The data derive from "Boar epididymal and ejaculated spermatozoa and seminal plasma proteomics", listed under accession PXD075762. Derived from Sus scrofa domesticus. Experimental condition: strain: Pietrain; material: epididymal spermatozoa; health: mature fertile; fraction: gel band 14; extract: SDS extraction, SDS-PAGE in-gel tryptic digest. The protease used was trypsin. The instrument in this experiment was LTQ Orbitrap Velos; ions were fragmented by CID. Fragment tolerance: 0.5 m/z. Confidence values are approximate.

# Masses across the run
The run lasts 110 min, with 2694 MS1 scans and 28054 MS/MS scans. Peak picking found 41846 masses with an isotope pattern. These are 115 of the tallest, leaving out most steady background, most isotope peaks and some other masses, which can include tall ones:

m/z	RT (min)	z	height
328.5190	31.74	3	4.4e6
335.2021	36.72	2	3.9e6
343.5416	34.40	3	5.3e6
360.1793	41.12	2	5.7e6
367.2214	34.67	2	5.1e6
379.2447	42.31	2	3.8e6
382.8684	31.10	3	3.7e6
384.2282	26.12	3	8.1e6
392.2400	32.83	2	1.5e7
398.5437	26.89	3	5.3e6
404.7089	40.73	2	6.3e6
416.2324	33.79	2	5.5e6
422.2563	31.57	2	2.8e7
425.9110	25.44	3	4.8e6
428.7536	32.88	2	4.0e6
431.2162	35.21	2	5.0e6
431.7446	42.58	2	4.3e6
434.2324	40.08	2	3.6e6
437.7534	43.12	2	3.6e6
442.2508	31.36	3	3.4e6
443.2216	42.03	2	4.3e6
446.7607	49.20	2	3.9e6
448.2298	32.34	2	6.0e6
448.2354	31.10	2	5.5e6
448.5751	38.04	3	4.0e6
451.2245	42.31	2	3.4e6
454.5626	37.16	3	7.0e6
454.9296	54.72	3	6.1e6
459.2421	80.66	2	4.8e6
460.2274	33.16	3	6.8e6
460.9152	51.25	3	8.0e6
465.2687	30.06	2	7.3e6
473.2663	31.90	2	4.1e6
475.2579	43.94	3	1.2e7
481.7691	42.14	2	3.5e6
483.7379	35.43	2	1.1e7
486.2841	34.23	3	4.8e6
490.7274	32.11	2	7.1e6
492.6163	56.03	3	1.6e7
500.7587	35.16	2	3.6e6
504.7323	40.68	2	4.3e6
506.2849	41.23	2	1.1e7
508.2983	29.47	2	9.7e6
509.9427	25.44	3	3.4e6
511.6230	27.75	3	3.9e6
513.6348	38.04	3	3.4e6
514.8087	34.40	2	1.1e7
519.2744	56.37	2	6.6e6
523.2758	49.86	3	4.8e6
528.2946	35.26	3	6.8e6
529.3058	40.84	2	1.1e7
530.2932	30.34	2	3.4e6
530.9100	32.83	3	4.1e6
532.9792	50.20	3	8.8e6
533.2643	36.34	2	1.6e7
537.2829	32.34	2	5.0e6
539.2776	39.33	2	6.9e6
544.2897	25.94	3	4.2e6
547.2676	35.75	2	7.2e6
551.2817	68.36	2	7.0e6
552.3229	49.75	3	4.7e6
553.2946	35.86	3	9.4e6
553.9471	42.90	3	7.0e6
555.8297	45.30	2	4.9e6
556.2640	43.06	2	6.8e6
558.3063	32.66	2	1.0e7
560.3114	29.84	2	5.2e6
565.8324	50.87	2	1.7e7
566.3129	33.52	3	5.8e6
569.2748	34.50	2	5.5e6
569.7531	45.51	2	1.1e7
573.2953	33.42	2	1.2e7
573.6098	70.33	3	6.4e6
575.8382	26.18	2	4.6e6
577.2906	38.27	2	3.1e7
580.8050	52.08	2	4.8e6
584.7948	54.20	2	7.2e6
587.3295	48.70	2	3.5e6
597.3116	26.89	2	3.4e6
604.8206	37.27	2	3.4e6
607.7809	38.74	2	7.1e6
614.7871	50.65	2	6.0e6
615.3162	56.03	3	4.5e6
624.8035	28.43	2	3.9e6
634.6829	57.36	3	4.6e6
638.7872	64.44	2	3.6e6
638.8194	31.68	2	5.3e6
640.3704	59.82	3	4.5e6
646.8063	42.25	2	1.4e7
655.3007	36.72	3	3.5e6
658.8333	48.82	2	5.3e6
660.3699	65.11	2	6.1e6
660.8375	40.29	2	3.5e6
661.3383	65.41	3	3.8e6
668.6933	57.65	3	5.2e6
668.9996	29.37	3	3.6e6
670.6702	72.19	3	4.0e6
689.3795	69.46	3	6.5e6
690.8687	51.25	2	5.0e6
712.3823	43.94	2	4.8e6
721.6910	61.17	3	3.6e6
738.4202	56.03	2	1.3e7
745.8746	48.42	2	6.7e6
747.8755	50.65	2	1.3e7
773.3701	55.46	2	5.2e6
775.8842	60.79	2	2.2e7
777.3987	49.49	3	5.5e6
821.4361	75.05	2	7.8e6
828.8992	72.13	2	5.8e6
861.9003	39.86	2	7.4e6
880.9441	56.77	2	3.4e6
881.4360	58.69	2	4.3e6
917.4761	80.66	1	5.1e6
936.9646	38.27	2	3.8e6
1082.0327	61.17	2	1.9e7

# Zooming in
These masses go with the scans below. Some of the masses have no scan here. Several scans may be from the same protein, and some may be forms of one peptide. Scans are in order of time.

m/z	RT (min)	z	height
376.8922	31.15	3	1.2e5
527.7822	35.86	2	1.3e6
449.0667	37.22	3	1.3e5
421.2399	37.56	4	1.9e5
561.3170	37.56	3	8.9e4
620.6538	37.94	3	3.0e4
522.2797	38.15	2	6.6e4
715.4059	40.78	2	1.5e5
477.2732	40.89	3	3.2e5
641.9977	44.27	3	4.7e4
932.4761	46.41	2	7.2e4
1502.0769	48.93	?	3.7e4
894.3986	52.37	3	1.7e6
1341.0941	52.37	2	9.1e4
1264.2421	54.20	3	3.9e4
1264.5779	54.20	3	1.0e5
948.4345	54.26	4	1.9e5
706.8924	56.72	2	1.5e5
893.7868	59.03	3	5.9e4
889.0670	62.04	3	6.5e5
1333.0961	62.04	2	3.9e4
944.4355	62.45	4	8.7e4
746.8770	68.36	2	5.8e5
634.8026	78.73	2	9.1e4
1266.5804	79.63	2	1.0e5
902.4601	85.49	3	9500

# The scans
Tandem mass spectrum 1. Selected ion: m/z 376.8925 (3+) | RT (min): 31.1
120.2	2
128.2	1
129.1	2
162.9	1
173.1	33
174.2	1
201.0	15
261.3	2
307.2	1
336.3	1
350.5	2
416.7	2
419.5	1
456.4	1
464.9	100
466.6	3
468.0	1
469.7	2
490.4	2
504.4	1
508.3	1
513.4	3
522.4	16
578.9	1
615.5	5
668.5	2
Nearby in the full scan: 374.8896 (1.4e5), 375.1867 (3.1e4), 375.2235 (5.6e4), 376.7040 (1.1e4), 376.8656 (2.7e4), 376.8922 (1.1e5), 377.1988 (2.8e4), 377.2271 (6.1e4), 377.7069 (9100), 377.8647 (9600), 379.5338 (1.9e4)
Peak annotations: {"261.3": "y2", "615.5": "y5", "464.9": "y8++", "201.0": "b2", "173.1": "a2"}
Hits:
  SISLLPKENK (weak, 55%)
  something unlisted (weak, 45%)

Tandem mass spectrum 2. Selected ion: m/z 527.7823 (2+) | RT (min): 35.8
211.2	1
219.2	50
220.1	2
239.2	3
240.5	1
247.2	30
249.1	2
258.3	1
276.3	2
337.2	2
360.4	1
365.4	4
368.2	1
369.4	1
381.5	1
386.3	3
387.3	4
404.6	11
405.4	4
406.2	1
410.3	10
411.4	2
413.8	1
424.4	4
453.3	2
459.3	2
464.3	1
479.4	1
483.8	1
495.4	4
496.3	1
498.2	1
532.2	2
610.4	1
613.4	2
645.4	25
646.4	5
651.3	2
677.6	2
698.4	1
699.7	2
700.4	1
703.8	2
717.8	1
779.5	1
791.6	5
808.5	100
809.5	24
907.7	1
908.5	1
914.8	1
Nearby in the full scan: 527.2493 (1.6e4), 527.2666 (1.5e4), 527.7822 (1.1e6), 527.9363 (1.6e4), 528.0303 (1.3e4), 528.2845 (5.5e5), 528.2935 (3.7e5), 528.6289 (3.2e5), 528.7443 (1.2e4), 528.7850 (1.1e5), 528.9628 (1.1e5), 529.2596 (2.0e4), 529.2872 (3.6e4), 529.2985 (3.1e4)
Peak annotations: {"276.3": "y2", "532.2": "y4", "645.4": "y5", "808.5": "y6", "247.2": "b2", "410.3": "b3", "386.3": "y3-H2O", "387.3": "y3-NH3", "791.6": "y6-NH3", "219.2": "a2", "495.4": "a4", "404.6": "y3 or y6++", "411.4": "b3 13C", "646.4": "y5 13C", "809.5": "y6 13C"}
Hits:
  FVYLQQEK (very strong, 99%)

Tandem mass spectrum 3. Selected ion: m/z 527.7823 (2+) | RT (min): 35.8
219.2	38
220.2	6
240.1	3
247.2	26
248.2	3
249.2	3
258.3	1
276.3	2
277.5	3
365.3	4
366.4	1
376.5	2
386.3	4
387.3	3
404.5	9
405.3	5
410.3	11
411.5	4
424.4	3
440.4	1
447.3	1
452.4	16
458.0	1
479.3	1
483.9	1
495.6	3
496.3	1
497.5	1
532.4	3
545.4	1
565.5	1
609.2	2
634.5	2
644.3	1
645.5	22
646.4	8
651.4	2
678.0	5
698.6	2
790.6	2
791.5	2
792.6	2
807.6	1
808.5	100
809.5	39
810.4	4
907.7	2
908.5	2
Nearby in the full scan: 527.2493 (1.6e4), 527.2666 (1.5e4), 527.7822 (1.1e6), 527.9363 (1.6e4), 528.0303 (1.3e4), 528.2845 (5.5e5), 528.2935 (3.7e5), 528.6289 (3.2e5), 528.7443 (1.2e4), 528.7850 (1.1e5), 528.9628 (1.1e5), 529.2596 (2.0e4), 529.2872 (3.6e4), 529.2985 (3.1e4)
The same precursor as scan 2 and at about the same time. The peaks in common include scan 2's b2, b3, y2, y4, y5 and y6.
Peak annotations: {"276.3": "y2", "532.4": "y4", "645.5": "y5", "808.5": "y6", "247.2": "b2", "410.3": "b3", "651.4": "b5", "386.3": "y3-H2O", "790.6": "y6-H2O", "634.5": "b5-NH3", "219.2": "a2", "404.5": "y6++ or y3", "411.5": "b3 13C", "646.4": "y5 13C", "809.5": "y6 13C"}
Hits:
  FVYLQQEK (very strong, 99%)

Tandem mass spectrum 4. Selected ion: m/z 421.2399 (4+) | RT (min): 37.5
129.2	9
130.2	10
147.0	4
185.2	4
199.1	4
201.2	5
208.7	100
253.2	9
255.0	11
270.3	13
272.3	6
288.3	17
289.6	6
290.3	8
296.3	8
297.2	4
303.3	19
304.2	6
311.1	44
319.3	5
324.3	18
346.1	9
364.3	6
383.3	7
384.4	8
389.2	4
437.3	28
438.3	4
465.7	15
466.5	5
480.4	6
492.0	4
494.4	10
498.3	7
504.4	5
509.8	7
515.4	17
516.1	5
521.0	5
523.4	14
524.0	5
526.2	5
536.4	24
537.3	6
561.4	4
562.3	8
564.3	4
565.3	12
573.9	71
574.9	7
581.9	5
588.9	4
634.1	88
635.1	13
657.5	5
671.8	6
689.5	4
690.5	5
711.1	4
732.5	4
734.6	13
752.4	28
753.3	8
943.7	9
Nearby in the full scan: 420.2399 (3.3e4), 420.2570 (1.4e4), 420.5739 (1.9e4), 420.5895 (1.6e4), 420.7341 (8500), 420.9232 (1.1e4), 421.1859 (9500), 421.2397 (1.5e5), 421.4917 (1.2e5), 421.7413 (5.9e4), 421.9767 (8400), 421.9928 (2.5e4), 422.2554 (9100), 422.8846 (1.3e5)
Peak annotations: {"303.3": "y2", "208.7": "y3++", "689.5": "y6", "465.7": "y8++", "311.1": "y8+++", "523.4": "y9++", "573.9": "y10++", "324.3": "b2", "437.3": "b3", "536.4": "b4", "319.3": "b5++", "752.4": "b6", "634.1": "b11++", "690.5": "b12++", "129.2": "y1-H2O", "130.2": "y1-NH3", "296.3": "a2", "438.3": "b3 13C", "537.3": "b4 13C", "753.3": "b6 13C"}
Hits:
  HWLVTDIKGTDIRK (very strong, 99%)

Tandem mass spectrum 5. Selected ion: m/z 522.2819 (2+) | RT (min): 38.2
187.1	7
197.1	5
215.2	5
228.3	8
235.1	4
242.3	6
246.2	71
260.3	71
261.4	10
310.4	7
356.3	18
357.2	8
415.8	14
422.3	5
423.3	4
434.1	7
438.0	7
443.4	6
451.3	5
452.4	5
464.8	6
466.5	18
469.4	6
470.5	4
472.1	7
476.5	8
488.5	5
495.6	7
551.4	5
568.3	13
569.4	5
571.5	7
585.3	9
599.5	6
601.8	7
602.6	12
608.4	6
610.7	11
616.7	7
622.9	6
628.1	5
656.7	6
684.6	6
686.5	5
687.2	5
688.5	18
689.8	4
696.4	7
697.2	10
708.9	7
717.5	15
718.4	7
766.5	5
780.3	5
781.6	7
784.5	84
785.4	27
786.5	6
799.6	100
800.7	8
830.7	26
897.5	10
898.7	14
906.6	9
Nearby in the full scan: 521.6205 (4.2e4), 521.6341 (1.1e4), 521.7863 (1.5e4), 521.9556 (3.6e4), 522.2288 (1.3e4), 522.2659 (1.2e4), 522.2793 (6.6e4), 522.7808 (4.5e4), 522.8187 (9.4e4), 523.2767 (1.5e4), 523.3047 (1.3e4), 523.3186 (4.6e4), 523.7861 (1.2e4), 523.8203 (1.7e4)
Peak annotations: {"260.3": "y2", "688.5": "y6", "906.6": "y7", "356.3": "b2", "469.4": "b3", "568.3": "b4", "784.5": "b6", "897.5": "b7", "242.3": "y2-H2O", "451.3": "b3-H2O", "569.4": "b4 13C", "785.4": "b6 13C"}
Hits:
  HW(diox)LVTDIK (strong, 90%)

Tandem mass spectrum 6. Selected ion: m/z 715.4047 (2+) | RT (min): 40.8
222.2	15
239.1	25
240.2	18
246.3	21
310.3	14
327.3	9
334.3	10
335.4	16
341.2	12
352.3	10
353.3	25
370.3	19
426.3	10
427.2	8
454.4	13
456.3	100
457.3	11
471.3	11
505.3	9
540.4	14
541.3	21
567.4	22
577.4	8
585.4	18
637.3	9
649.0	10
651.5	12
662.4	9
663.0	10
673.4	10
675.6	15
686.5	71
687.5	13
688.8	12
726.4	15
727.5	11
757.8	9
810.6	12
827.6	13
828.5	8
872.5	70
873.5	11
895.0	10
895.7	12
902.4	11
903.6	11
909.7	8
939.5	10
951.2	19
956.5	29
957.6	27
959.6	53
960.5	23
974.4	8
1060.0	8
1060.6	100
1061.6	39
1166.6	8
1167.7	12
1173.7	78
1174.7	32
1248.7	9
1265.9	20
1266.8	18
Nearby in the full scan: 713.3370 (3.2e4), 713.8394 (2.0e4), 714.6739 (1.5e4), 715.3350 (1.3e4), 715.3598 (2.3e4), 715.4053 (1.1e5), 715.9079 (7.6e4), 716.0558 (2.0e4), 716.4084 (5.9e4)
Peak annotations: {"246.3": "y2", "456.3": "y4", "585.4": "y5", "686.5": "y6", "872.5": "y7", "959.6": "y8", "1060.6": "y9", "1173.7": "y10", "651.5": "y11++", "370.3": "b3", "471.3": "b4", "341.2": "y3-H2O", "567.4": "y5-H2O", "239.1": "b2-H2O", "352.3": "b3-H2O", "353.3": "b3-NH3", "540.4": "b5-H2O", "541.3": "b5-NH3", "726.4": "b6-H2O", "956.5": "b8-H2O", "1166.6": "b10-H2O", "1167.7": "b10-NH3", "457.3": "y4 13C", "687.5": "y6 13C", "873.5": "y7 13C", "960.5": "y8 13C", "1061.6": "y9 13C", "1174.7": "y10 13C"}
Hits:
  QKITSWTEPIVK (very strong, 99%)

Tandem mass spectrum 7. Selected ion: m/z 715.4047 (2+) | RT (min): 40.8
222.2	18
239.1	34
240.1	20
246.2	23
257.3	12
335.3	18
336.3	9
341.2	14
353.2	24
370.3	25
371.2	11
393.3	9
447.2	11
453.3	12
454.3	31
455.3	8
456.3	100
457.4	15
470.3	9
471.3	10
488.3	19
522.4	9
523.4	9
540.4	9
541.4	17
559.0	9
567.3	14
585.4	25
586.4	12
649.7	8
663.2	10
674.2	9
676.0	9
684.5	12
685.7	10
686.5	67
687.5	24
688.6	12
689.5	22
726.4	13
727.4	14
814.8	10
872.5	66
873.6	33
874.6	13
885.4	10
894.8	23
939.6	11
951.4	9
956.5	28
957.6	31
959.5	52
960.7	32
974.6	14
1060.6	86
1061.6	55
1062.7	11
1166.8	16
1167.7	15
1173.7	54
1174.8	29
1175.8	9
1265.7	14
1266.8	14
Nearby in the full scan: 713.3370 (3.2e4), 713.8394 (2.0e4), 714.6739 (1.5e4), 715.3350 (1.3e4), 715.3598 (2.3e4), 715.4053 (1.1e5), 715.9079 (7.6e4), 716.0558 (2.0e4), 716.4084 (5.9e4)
Same precursor as scan 6 and at about the same time. The peaks in common include scan 6's y2, y4, y5, y6, y7, y8, y9 and y10.
Peak annotations: {"246.2": "y2", "456.3": "y4", "585.4": "y5", "686.5": "y6", "872.5": "y7", "959.5": "y8", "1060.6": "y9", "1173.7": "y10", "257.3": "b2", "370.3": "b3", "471.3": "b4", "974.6": "b8", "341.2": "y3-H2O", "567.3": "y5-H2O", "239.1": "b2-H2O", "353.2": "b3-NH3", "453.3": "b4-H2O", "454.3": "b4-NH3", "540.4": "b5-H2O", "541.4": "b5-NH3", "726.4": "b6-H2O", "727.4": "b6-NH3", "956.5": "b8-H2O", "1265.7": "b11-H2O", "455.3": "b4-NH3 13C", "457.4": "y4 13C", "586.4": "y5 13C", "687.5": "y6 13C", "873.6": "y7 13C", "960.7": "y8 13C", "1061.6": "y9 13C", "1174.8": "y10 13C", "1266.8": "b11-H2O 13C"}
Hits:
  QKITSWTEPIVK (very strong, 99%)

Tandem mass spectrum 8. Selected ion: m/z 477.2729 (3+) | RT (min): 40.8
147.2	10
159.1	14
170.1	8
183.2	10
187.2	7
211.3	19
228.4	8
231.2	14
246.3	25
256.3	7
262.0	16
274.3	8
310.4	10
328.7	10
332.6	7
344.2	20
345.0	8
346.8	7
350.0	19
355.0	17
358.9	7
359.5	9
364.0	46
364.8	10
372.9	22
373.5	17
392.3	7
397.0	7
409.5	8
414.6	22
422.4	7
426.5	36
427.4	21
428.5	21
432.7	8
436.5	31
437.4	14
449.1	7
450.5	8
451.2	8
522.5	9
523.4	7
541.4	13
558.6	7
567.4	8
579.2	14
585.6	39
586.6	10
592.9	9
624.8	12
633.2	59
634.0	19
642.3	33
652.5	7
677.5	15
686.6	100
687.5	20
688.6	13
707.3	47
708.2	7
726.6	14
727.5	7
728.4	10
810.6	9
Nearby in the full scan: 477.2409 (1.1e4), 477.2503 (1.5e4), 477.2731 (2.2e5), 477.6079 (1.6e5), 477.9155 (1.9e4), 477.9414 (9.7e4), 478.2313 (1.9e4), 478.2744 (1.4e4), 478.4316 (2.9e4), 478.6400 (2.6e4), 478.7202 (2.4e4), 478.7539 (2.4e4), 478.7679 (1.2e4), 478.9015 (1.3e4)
Same neutral mass as scan 6, at another charge and at about the same time. Shared peaks include that scan's y2, y5 and y6.
Peak annotations: {"147.2": "y1", "246.3": "y2", "359.5": "y3", "585.6": "y5", "686.6": "y6", "344.2": "y6++", "436.5": "y7++", "558.6": "b5", "372.9": "b6++", "592.9": "b10++", "642.3": "b11++", "567.4": "y5-H2O", "541.4": "b5-NH3", "364.0": "b6-H2O++", "159.1": "immonium W", "586.6": "y5 13C", "687.5": "y6 13C"}
Hits:
  QKITSWTEPIVK (very strong, 99%)

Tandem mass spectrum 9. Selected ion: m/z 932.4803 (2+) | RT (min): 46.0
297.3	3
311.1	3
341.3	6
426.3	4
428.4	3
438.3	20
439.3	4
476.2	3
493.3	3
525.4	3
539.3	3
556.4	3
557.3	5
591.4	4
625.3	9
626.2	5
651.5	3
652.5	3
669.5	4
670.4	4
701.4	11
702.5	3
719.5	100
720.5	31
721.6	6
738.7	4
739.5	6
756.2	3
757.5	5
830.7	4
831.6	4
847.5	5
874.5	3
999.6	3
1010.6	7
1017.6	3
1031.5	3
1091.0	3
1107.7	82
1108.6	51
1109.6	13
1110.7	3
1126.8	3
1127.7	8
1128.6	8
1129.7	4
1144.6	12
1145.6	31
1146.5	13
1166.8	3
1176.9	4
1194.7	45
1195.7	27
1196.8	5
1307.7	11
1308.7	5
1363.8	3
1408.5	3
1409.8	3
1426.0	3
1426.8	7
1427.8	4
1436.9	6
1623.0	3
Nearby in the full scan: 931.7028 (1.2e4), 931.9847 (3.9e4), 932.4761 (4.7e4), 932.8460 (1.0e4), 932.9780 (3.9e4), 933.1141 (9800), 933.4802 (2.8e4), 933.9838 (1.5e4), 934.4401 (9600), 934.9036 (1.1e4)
Peak annotations: {"341.3": "y3", "438.3": "y4", "525.4": "y5", "719.5": "y7", "847.5": "y8", "1010.6": "y9", "1107.7": "y10", "1194.7": "y11", "1307.7": "y12", "1436.9": "y13", "1623.0": "y15", "557.3": "b5", "670.4": "b6", "757.5": "b7", "1017.6": "b9", "1145.6": "b10", "1426.8": "b13", "701.4": "y7-H2O", "539.3": "b5-H2O", "652.5": "b6-H2O", "739.5": "b7-H2O", "999.6": "b9-H2O", "1127.7": "b10-H2O", "1128.6": "b10-NH3", "439.3": "y4 13C", "720.5": "y7 13C", "1108.6": "y10 13C", "1129.7": "b10-NH3 13C", "1146.5": "b10 13C", "1195.7": "y11 13C", "1308.7": "y12 13C", "1427.8": "b13 13C"}
Hits:
  IQGQ(deam)ELSPYQPPSPPPK (weak, 60%)
  IQ(deam)GQELSPYQPPSPPPK (weak, 40%)

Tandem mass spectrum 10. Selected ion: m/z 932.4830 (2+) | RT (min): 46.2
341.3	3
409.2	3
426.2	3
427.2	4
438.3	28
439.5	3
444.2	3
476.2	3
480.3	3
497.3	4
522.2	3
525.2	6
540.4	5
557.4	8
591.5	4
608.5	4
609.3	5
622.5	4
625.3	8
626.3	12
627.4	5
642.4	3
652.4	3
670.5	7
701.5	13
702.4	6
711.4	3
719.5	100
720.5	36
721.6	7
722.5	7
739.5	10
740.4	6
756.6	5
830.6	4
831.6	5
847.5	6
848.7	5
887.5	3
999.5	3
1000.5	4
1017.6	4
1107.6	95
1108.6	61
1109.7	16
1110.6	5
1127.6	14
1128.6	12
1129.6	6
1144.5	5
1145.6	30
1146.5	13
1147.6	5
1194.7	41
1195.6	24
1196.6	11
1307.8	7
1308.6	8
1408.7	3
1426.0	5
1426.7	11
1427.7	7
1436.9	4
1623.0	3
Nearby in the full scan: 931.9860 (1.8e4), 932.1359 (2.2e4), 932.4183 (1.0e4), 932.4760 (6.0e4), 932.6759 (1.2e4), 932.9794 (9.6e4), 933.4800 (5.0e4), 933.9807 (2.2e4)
Peak annotations: {"341.3": "y3", "438.3": "y4", "525.2": "y5", "622.5": "y6", "719.5": "y7", "847.5": "y8", "1107.6": "y10", "1194.7": "y11", "1307.8": "y12", "1436.9": "y13", "1623.0": "y15", "557.4": "b5", "670.5": "b6", "1017.6": "b9", "1145.6": "b10", "1426.7": "b13", "701.5": "y7-H2O", "540.4": "b5-NH3", "652.4": "b6-H2O", "739.5": "b7-H2O", "999.5": "b9-H2O", "1000.5": "b9-NH3", "1127.6": "b10-H2O", "1408.7": "b13-H2O", "642.4": "a6", "439.5": "y4 13C", "720.5": "y7 13C", "1108.6": "y10 13C", "1128.6": "b10-H2O 13C", "1146.5": "b10 13C", "1195.6": "y11 13C", "1427.7": "b13 13C"}
Hits:
  IQGQ(deam)ELSPYQPPSPPPK (weak, 45%)
  IQ(deam)GQELSPYQPPSPPPK (weak, 40%)
  something unlisted (very weak, 15%)

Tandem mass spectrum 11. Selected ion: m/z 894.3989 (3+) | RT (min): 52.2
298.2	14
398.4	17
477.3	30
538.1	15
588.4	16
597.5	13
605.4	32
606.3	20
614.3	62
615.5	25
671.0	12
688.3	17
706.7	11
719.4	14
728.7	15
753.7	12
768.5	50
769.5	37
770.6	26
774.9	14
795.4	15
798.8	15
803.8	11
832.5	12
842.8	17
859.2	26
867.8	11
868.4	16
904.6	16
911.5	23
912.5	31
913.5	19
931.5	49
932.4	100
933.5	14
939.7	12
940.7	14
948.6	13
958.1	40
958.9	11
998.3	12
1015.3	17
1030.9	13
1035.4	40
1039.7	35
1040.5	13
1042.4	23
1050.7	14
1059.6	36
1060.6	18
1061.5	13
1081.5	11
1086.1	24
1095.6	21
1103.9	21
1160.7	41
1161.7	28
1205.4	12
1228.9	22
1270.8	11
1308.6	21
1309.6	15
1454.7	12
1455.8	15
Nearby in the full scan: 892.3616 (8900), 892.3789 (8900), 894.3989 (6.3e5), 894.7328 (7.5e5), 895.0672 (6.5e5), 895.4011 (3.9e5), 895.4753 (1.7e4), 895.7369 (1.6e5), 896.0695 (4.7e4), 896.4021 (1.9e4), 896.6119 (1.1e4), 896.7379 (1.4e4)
Peak annotations: {"477.3": "y4", "605.4": "y5", "768.5": "y6", "931.5": "y7", "1059.6": "y8", "1160.7": "y9", "1454.7": "y11", "398.4": "b3", "911.5": "b8", "588.4": "y5-NH3", "912.5": "y15-H2O++", "1081.5": "b10-H2O", "948.6": "b16-H2O++", "614.3": "b5 or b11++", "1060.6": "y8 13C", "1161.7": "y9 13C"}
Hits:
  FHLSEPEASTQFM(ox)TQYYQDSQK (very strong, 99%)

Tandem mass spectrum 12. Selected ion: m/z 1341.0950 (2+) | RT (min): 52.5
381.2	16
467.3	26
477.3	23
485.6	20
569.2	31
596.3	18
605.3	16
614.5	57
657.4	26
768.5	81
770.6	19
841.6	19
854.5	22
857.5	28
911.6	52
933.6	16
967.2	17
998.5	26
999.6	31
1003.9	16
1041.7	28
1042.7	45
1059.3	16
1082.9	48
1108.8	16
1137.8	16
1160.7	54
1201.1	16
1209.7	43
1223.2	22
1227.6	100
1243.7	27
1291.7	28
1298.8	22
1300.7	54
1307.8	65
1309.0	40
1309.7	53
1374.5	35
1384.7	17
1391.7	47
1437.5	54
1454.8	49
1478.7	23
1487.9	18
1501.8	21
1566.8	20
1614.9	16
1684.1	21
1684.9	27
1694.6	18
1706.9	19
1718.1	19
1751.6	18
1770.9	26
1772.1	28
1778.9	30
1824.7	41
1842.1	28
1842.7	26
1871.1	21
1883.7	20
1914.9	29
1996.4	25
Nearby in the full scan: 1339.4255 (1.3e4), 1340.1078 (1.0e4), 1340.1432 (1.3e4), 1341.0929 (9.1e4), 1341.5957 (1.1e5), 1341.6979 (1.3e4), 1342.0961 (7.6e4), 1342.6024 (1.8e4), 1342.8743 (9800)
The same neutral mass as scan 11, at another charge and at about the same time. Shared peaks include scan 11's b8, y4, y5, y6, y9 and y11.
Peak annotations: {"477.3": "y4", "605.3": "y5", "768.5": "y6", "1160.7": "y9", "1307.8": "y10", "1454.8": "y11", "1684.1": "y13", "1770.9": "y14", "1842.1": "y15", "485.6": "b4", "614.5": "b5", "911.6": "b8", "998.5": "b9", "1227.6": "b11", "1041.7": "y8-H2O", "467.3": "b4-H2O", "596.3": "b5-H2O", "1209.7": "b11-H2O"}
Hits:
  FHLSEPEASTQFM(ox)TQYYQDSQK (very strong, 99%)

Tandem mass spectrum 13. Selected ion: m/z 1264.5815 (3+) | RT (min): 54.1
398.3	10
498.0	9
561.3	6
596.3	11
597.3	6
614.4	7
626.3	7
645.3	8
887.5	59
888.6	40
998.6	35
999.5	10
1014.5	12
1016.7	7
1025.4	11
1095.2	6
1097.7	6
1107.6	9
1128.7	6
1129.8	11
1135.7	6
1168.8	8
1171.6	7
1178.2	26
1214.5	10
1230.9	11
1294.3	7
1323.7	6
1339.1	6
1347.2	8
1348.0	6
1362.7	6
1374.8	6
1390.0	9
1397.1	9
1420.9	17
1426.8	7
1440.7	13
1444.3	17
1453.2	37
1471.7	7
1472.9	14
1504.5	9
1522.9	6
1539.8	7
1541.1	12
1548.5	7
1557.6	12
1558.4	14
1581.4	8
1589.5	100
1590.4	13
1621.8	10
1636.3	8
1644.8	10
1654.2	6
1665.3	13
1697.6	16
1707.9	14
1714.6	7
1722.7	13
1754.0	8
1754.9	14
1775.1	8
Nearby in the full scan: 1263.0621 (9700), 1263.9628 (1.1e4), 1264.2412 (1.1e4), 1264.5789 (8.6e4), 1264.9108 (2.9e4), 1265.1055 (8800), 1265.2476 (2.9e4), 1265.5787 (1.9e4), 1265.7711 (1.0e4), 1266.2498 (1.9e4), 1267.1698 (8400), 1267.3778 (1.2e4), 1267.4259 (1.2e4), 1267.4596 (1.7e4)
Peak annotations: {"887.5": "y9", "1016.7": "y10", "1129.8": "y11", "1472.9": "y14", "1347.2": "y23++", "1541.1": "y27++", "1589.5": "y28++", "1654.2": "y29++", "398.3": "b3", "614.4": "b5", "998.6": "b9", "1374.8": "b12", "1453.2": "b24++", "1775.1": "b31++", "596.3": "b5-H2O", "1444.3": "b24-H2O++", "888.6": "y9 13C", "999.5": "b9 13C"}
Hits:
  FHLSEPEASTQFM(ox)TQYYQDSQKLQ(deam)PGEGSSEPK (very weak, 35%)
  FHLSEPEASTQFM(ox)TQYYQDSQKLQPGEGSSEPK picked at isotope +1 (very weak, 25%)
  FHLSEPEASTQFM(ox)TQ(deam)YYQDSQKLQPGEGSSEPK (very weak, 10%)
  FHLSEPEASTQ(deam)FM(ox)TQYYQDSQKLQPGEGSSEPK (very weak, 10%)
  something unlisted (very weak, 20%)

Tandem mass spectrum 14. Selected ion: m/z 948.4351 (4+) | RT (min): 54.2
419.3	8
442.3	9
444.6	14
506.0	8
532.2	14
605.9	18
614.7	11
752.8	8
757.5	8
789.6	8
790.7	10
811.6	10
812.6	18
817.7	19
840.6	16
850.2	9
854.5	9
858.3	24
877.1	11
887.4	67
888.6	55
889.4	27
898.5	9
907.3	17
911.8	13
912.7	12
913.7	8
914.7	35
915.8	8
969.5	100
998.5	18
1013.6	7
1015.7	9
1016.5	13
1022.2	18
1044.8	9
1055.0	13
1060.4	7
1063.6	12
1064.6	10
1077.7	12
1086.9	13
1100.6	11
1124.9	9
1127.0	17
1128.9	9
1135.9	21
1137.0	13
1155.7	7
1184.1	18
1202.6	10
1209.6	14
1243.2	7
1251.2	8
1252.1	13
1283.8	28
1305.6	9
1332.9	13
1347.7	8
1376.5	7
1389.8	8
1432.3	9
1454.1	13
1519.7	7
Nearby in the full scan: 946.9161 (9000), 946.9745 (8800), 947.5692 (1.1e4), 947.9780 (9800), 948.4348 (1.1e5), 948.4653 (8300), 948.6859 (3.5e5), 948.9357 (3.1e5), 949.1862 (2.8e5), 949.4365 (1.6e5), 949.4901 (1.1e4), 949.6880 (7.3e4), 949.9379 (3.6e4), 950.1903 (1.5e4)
Peak annotations: {"887.4": "y9", "1015.7": "y10", "858.3": "y16++", "1135.9": "y20++", "840.6": "b7", "998.5": "b9", "442.3": "y4-H2O"}
Hits:
  FHLSEPEASTQFM(ox)TQYYQDSQKLQPGEGSSEPK (strong, 90%)

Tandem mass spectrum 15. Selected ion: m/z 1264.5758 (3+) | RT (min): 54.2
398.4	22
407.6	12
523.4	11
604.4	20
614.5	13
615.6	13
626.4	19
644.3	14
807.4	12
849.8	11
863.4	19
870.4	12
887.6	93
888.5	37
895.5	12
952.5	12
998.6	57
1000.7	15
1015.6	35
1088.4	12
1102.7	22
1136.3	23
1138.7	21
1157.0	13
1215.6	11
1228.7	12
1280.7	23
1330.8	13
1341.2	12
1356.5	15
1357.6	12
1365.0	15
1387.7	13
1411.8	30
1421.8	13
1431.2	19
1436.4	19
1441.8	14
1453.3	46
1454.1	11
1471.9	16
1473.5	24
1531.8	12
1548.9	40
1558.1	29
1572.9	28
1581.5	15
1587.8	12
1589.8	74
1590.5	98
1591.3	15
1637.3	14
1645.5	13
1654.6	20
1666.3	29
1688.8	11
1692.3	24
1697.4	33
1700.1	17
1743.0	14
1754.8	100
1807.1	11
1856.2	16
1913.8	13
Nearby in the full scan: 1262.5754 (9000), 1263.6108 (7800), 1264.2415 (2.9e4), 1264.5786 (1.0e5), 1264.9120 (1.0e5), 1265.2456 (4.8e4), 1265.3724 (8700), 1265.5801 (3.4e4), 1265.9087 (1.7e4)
Peak annotations: {"604.4": "y6", "887.6": "y9", "1015.6": "y10", "1587.8": "y15", "1136.3": "y20++", "1589.8": "y28++", "1654.6": "y29++", "1697.4": "y30++", "398.4": "b3", "614.5": "b5", "998.6": "b9", "1453.3": "b24++", "1645.5": "y29-H2O++", "888.5": "y9 13C"}
Hits:
  FHLSEPEASTQFM(ox)TQYYQDSQ(deam)KLQPGEGSSEPK (very weak, 35%)
  FHLSEPEASTQFM(ox)TQYYQ(deam)DSQKLQPGEGSSEPK (very weak, 20%)
  FHLSEPEASTQFM(ox)TQ(deam)YYQDSQKLQPGEGSSEPK (very weak, 10%)
  FHLSEPEASTQ(deam)FM(ox)TQYYQDSQKLQPGEGSSEPK (very weak, 5%)
  something unlisted (very weak, 30%)

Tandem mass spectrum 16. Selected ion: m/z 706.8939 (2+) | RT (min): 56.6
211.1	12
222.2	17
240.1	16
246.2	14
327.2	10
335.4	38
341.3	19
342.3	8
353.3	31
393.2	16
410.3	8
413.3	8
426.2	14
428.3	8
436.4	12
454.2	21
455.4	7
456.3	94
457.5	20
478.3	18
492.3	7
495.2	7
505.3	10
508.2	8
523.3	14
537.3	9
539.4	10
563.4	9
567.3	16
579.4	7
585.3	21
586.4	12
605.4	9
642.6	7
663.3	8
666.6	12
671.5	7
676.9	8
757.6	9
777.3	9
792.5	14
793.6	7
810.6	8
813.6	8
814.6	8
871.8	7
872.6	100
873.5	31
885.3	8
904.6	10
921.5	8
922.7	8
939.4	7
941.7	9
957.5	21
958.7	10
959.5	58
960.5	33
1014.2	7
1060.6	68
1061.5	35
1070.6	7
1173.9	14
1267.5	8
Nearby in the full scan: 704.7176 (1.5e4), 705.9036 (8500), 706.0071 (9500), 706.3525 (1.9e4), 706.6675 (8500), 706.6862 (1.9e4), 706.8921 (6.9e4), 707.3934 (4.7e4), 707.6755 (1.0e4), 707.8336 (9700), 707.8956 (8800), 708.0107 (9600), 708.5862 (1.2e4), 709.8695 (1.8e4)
Compared with scan 6, the neutral mass is about 17.02 Da lighter. Shared peaks include that scan's y2, y4, y5, y7, y8 and y9. Moved by the same mass: scan 6's b3 to 353.3, b4 to 454.2.
Peak annotations: {"246.2": "y2", "456.3": "y4", "585.3": "y5", "872.6": "y7", "959.5": "y8", "1060.6": "y9", "240.1": "b2", "353.3": "b3", "454.2": "b4", "957.5": "b8", "341.3": "y3-H2O", "567.3": "y5-H2O", "222.2": "b2-H2O", "523.3": "b5-H2O", "939.4": "b8-H2O", "426.2": "a4", "455.4": "b4 13C", "457.5": "y4 13C", "873.5": "y7 13C", "960.5": "y8 13C", "1061.5": "y9 13C"}
Hits:
  (pyro)-QKITSWTEPIVK (very strong, 99%)

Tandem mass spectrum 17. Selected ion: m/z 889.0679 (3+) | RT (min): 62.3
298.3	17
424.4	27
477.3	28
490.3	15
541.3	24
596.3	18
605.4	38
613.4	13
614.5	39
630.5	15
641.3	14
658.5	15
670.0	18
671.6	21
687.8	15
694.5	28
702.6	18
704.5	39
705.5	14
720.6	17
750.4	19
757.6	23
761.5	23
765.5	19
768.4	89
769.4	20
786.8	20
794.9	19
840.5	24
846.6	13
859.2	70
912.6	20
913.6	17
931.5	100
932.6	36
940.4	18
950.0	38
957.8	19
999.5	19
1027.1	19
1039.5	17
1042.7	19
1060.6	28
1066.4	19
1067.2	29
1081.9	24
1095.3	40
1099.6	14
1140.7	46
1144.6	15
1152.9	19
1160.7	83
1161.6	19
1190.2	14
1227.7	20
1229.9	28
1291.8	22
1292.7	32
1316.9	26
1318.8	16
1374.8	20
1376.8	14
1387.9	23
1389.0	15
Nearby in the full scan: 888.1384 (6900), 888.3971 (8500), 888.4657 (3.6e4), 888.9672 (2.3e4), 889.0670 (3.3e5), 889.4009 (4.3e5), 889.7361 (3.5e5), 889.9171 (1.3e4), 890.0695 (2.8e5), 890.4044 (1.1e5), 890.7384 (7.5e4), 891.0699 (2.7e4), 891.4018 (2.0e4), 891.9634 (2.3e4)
Relative to scan 11, the neutral mass is about 15.99 Da lighter. The peaks in common include scan 11's y4, y5, y6, y7 and y9.
Peak annotations: {"477.3": "y4", "605.4": "y5", "768.4": "y6", "931.5": "y7", "1160.7": "y9", "1291.8": "y10", "840.5": "b7", "1099.6": "b10", "1227.7": "b11", "614.5": "b11++", "1374.8": "b12", "687.8": "b12++", "1095.3": "b18++", "1152.9": "b19++", "750.4": "y6-H2O", "596.3": "b5-H2O", "859.2": "b15-H2O++", "769.4": "y6 13C", "932.6": "y7 13C", "1161.6": "y9 13C"}
Hits:
  FHLSEPEASTQFMTQYYQDSQK (very strong, 99%)

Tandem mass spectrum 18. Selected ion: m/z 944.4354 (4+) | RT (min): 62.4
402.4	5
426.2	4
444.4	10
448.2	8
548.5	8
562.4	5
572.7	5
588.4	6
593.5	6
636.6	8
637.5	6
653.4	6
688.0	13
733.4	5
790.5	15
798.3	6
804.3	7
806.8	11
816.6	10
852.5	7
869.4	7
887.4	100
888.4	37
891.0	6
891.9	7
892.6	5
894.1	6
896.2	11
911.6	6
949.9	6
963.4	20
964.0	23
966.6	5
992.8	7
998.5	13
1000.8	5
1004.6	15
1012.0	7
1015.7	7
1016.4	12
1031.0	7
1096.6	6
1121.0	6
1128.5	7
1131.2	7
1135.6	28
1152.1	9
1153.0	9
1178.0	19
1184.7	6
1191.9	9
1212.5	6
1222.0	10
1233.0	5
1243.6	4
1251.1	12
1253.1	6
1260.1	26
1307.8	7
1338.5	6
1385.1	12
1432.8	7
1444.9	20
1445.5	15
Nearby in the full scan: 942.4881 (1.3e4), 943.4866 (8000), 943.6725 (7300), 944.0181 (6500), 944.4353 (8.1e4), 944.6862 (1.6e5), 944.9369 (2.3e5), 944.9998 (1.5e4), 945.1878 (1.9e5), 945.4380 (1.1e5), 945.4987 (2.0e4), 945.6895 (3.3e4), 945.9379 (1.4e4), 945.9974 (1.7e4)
Compared with scan 14, this peptide measures about 16.00 Da lighter. Recurring here: that scan's b9, y9, y10 and y20++.
Peak annotations: {"733.4": "y7", "790.5": "y8", "887.4": "y9", "444.4": "y9++", "1015.7": "y10", "1128.5": "y11", "1135.6": "y20++", "1432.8": "y25++", "911.6": "b8", "998.5": "b9", "688.0": "b12++", "1031.0": "b17++", "1260.1": "b21++", "1444.9": "b24++", "1178.0": "b31+++", "869.4": "y9-H2O", "1251.1": "b21-H2O++", "888.4": "y9 13C"}
Hits:
  FHLSEPEASTQFMTQYYQDSQKLQPGEGSSEPK (very strong, 99%)

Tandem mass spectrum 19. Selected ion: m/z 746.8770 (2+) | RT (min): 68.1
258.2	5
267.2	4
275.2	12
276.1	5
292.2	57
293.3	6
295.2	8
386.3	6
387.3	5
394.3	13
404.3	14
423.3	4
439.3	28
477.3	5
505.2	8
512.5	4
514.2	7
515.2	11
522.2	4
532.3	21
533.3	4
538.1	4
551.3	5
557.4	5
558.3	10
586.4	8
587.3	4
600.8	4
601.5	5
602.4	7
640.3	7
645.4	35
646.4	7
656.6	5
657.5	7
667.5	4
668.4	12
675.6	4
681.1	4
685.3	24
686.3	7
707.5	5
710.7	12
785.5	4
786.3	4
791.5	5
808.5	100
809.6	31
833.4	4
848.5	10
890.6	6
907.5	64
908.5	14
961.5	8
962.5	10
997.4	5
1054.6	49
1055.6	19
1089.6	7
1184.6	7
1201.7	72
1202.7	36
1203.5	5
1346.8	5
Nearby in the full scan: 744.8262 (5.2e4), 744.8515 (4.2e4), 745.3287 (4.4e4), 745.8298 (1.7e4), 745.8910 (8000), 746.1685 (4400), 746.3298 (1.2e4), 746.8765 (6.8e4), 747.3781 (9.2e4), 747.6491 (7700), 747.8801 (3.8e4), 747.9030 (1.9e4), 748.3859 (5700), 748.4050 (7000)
Relative to scan 2, the neutral mass is about 438.19 Da heavier. The peaks in common include that scan's y4, y5 and y6. Moved by the same mass: that scan's b2 to 685.3 (b5 here), b3 to 848.5 (b6 here).
Peak annotations: {"404.3": "y3", "532.3": "y4", "645.4": "y5", "808.5": "y6", "907.5": "y7", "1054.6": "y8", "1201.7": "y9", "601.5": "y9++", "292.2": "b2", "439.3": "b3", "586.4": "b4", "685.3": "b5", "848.5": "b6", "961.5": "b7", "1089.6": "b8", "1346.8": "b10", "258.2": "y2-H2O", "386.3": "y3-H2O", "514.2": "y4-H2O", "515.2": "y4-NH3", "791.5": "y6-NH3", "1184.6": "y9-NH3", "275.2": "b2-NH3", "667.5": "b5-H2O", "668.4": "b5-NH3", "558.3": "a4", "533.3": "y4 13C", "646.4": "y5 13C", "686.3": "b5 13C", "809.6": "y6 13C", "908.5": "y7 13C", "1055.6": "y8 13C", "1202.7": "y9 13C"}
Hits:
  YQFFVYLQQEK (very strong, 99%)

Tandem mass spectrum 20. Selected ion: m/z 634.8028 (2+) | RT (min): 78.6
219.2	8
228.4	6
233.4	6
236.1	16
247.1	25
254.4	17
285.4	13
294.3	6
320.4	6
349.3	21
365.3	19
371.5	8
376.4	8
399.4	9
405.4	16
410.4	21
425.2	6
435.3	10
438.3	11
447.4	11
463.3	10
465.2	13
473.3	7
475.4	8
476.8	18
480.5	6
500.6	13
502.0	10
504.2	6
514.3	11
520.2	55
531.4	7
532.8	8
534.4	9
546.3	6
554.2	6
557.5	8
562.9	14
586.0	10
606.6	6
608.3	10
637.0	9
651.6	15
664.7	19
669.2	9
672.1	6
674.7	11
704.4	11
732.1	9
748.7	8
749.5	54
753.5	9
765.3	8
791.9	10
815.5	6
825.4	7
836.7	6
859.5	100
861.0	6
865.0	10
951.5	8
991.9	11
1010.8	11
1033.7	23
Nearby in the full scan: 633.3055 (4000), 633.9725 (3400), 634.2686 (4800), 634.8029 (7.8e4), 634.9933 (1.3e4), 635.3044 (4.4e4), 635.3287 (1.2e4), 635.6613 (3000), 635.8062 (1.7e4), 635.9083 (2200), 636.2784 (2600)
Peak annotations: {"236.1": "y2", "349.3": "y3", "463.3": "y4", "520.2": "y5", "859.5": "y8", "247.1": "b2", "410.4": "b3", "749.5": "b6", "1033.7": "b9"}
Hits:
  VFYPELGNLGC(cam) (very strong, 99%)

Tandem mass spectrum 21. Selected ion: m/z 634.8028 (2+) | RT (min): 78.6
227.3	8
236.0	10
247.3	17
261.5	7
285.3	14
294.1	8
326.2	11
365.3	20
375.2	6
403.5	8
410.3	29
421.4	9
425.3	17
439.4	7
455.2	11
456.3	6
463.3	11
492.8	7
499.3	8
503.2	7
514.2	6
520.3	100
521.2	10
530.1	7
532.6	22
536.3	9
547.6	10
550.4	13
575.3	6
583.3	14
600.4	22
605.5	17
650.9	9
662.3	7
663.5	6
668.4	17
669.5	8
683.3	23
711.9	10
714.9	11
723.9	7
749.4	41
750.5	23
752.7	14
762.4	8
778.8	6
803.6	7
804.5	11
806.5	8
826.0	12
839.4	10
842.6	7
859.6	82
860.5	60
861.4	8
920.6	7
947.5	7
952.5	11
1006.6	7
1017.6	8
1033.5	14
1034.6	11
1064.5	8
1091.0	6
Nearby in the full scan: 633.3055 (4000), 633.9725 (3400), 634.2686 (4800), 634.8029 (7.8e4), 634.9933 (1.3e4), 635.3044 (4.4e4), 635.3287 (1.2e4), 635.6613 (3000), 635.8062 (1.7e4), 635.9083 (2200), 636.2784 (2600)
The same precursor as scan 20 and at about the same time. The peaks in common include that scan's b2, b3, b6, b9, y2, y4, y5 and y8.
Peak annotations: {"236.0": "y2", "463.3": "y4", "520.3": "y5", "762.4": "y7", "859.6": "y8", "247.3": "b2", "410.3": "b3", "749.4": "b6", "806.5": "b7", "920.6": "b8", "1033.5": "b9", "503.2": "y5-NH3", "842.6": "y8-NH3", "521.2": "y5 13C", "750.5": "b6 13C", "1034.6": "b9 13C"}
Hits:
  VFYPELGNLGC(cam) (very strong, 99%)

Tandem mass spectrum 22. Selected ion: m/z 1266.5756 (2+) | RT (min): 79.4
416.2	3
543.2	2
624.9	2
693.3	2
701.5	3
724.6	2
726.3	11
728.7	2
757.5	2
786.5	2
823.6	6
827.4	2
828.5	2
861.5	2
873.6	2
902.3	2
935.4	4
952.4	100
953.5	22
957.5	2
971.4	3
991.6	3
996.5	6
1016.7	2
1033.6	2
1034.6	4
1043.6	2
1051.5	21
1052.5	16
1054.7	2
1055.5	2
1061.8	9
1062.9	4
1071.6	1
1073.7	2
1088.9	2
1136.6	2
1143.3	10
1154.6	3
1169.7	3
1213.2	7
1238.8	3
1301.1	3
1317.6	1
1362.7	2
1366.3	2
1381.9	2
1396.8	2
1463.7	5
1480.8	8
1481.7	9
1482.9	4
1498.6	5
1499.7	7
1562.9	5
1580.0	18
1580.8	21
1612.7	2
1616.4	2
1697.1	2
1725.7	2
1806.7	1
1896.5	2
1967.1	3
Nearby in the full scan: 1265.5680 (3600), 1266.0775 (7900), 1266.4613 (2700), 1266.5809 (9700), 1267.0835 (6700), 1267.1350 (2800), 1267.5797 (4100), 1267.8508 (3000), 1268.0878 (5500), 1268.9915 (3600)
Peak annotations: {"726.3": "y5", "952.4": "y7", "1051.5": "y8", "1498.6": "y12", "1725.7": "y14", "1061.8": "y18++", "1143.3": "y19++", "1033.6": "b9", "1580.0": "b14", "935.4": "y7-NH3", "1034.6": "y8-NH3", "1481.7": "y12-NH3", "1463.7": "b13-NH3", "1562.9": "b14-NH3", "953.5": "y7 13C", "1052.5": "y8 13C", "1482.9": "y12-NH3 13C", "1580.8": "b14 13C"}
Hits:
  VFYPELGNLGC(cam)MVVPEC(cam)NNYR picked at isotope +1 (very weak, 25%)
  VFYPELGN(deam)LGC(cam)MVVPEC(cam)NNYR (very weak, 20%)
  something unlisted (weak, 55%)

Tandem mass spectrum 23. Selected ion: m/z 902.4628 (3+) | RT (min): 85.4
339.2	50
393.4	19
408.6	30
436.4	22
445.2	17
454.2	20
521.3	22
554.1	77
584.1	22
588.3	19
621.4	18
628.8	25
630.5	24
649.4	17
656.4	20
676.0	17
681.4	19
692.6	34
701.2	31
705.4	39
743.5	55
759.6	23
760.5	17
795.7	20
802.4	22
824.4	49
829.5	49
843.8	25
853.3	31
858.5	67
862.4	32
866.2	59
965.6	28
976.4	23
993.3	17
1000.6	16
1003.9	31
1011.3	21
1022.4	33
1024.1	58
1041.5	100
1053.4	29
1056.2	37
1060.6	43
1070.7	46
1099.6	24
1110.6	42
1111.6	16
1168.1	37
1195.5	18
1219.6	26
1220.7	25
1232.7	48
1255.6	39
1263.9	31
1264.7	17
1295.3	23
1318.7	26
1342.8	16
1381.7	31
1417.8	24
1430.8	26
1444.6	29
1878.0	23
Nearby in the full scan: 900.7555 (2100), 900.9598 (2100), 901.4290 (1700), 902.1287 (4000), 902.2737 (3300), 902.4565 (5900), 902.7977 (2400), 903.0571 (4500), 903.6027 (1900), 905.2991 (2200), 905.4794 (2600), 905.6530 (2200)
Peak annotations: {"829.5": "y8", "1041.5": "y10", "521.3": "y10++", "1255.6": "y12", "743.5": "y14++", "1024.1": "y19++", "853.3": "y25+++", "993.3": "b10", "1219.6": "b12", "1318.7": "b13", "1022.4": "b20++", "1220.7": "b12 13C"}
Hits:
  FPGALDGATYILVMVDPDAPSRSSPK picked at isotope +1 (strong, 90%)

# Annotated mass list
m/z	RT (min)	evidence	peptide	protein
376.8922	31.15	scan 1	SISLLPKENK (uncertain)	PEBP4, if the peptide is right
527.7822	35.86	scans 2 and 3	FVYLQQEK	PEBP4
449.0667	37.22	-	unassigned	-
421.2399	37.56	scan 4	HWLVTDIKGTDIRK	PEBP4
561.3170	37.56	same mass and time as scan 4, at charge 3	HWLVTDIKGTDIRK	PEBP4
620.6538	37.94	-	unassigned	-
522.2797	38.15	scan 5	HW(diox)LVTDIK	PEBP4
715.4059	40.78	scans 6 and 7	QKITSWTEPIVK	PEBP4
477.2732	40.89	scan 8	QKITSWTEPIVK	PEBP4
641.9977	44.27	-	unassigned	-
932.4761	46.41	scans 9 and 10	IQGQ(deam)ELSPYQPPSPPPK (site uncertain)	PEBP4
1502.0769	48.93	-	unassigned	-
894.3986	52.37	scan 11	FHLSEPEASTQFM(ox)TQYYQDSQK	PEBP4
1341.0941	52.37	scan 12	FHLSEPEASTQFM(ox)TQYYQDSQK	PEBP4
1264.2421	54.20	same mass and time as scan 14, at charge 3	FHLSEPEASTQFM(ox)TQYYQDSQKLQPGEGSSEPK	PEBP4
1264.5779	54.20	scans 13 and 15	FHLSEPEASTQFM(ox)TQYYQDSQKLQ(deam)PGEGSSEPK (only a guess)	PEBP4, if the peptide is right
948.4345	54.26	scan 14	FHLSEPEASTQFM(ox)TQYYQDSQKLQPGEGSSEPK	PEBP4
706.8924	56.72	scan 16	(pyro)-QKITSWTEPIVK	PEBP4
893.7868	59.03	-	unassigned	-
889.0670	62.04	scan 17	FHLSEPEASTQFMTQYYQDSQK	PEBP4
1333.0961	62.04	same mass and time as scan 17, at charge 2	FHLSEPEASTQFMTQYYQDSQK	PEBP4
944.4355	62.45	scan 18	FHLSEPEASTQFMTQYYQDSQKLQPGEGSSEPK	PEBP4
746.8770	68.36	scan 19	YQFFVYLQQEK	PEBP4
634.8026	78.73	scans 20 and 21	VFYPELGNLGC(cam)	PEBP4
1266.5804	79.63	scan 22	VFYPELGNLGC(cam)MVVPEC(cam)NNYR picked at isotope +1 (only a guess)	PEBP4, if the peptide is right
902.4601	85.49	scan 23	FPGALDGATYILVMVDPDAPSRSSPK picked at isotope +1	PEBP4

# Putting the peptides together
- Scans 2, 3, 4, 5, 6, 7, 8, 9, 10, 11, 12, 14, 16, 17, 18, 19, 20, 21 and 23: 10 peptides of Phosphatidylethanolamine binding protein 4 (PEBP4, A0A4X1VEI0). These scans cover residues 136-146, 157-194, 200-213, 216-232, 238-248 and 272-304 of its 310 residues. Scans 1, 13, 15 and 22 may belong here too.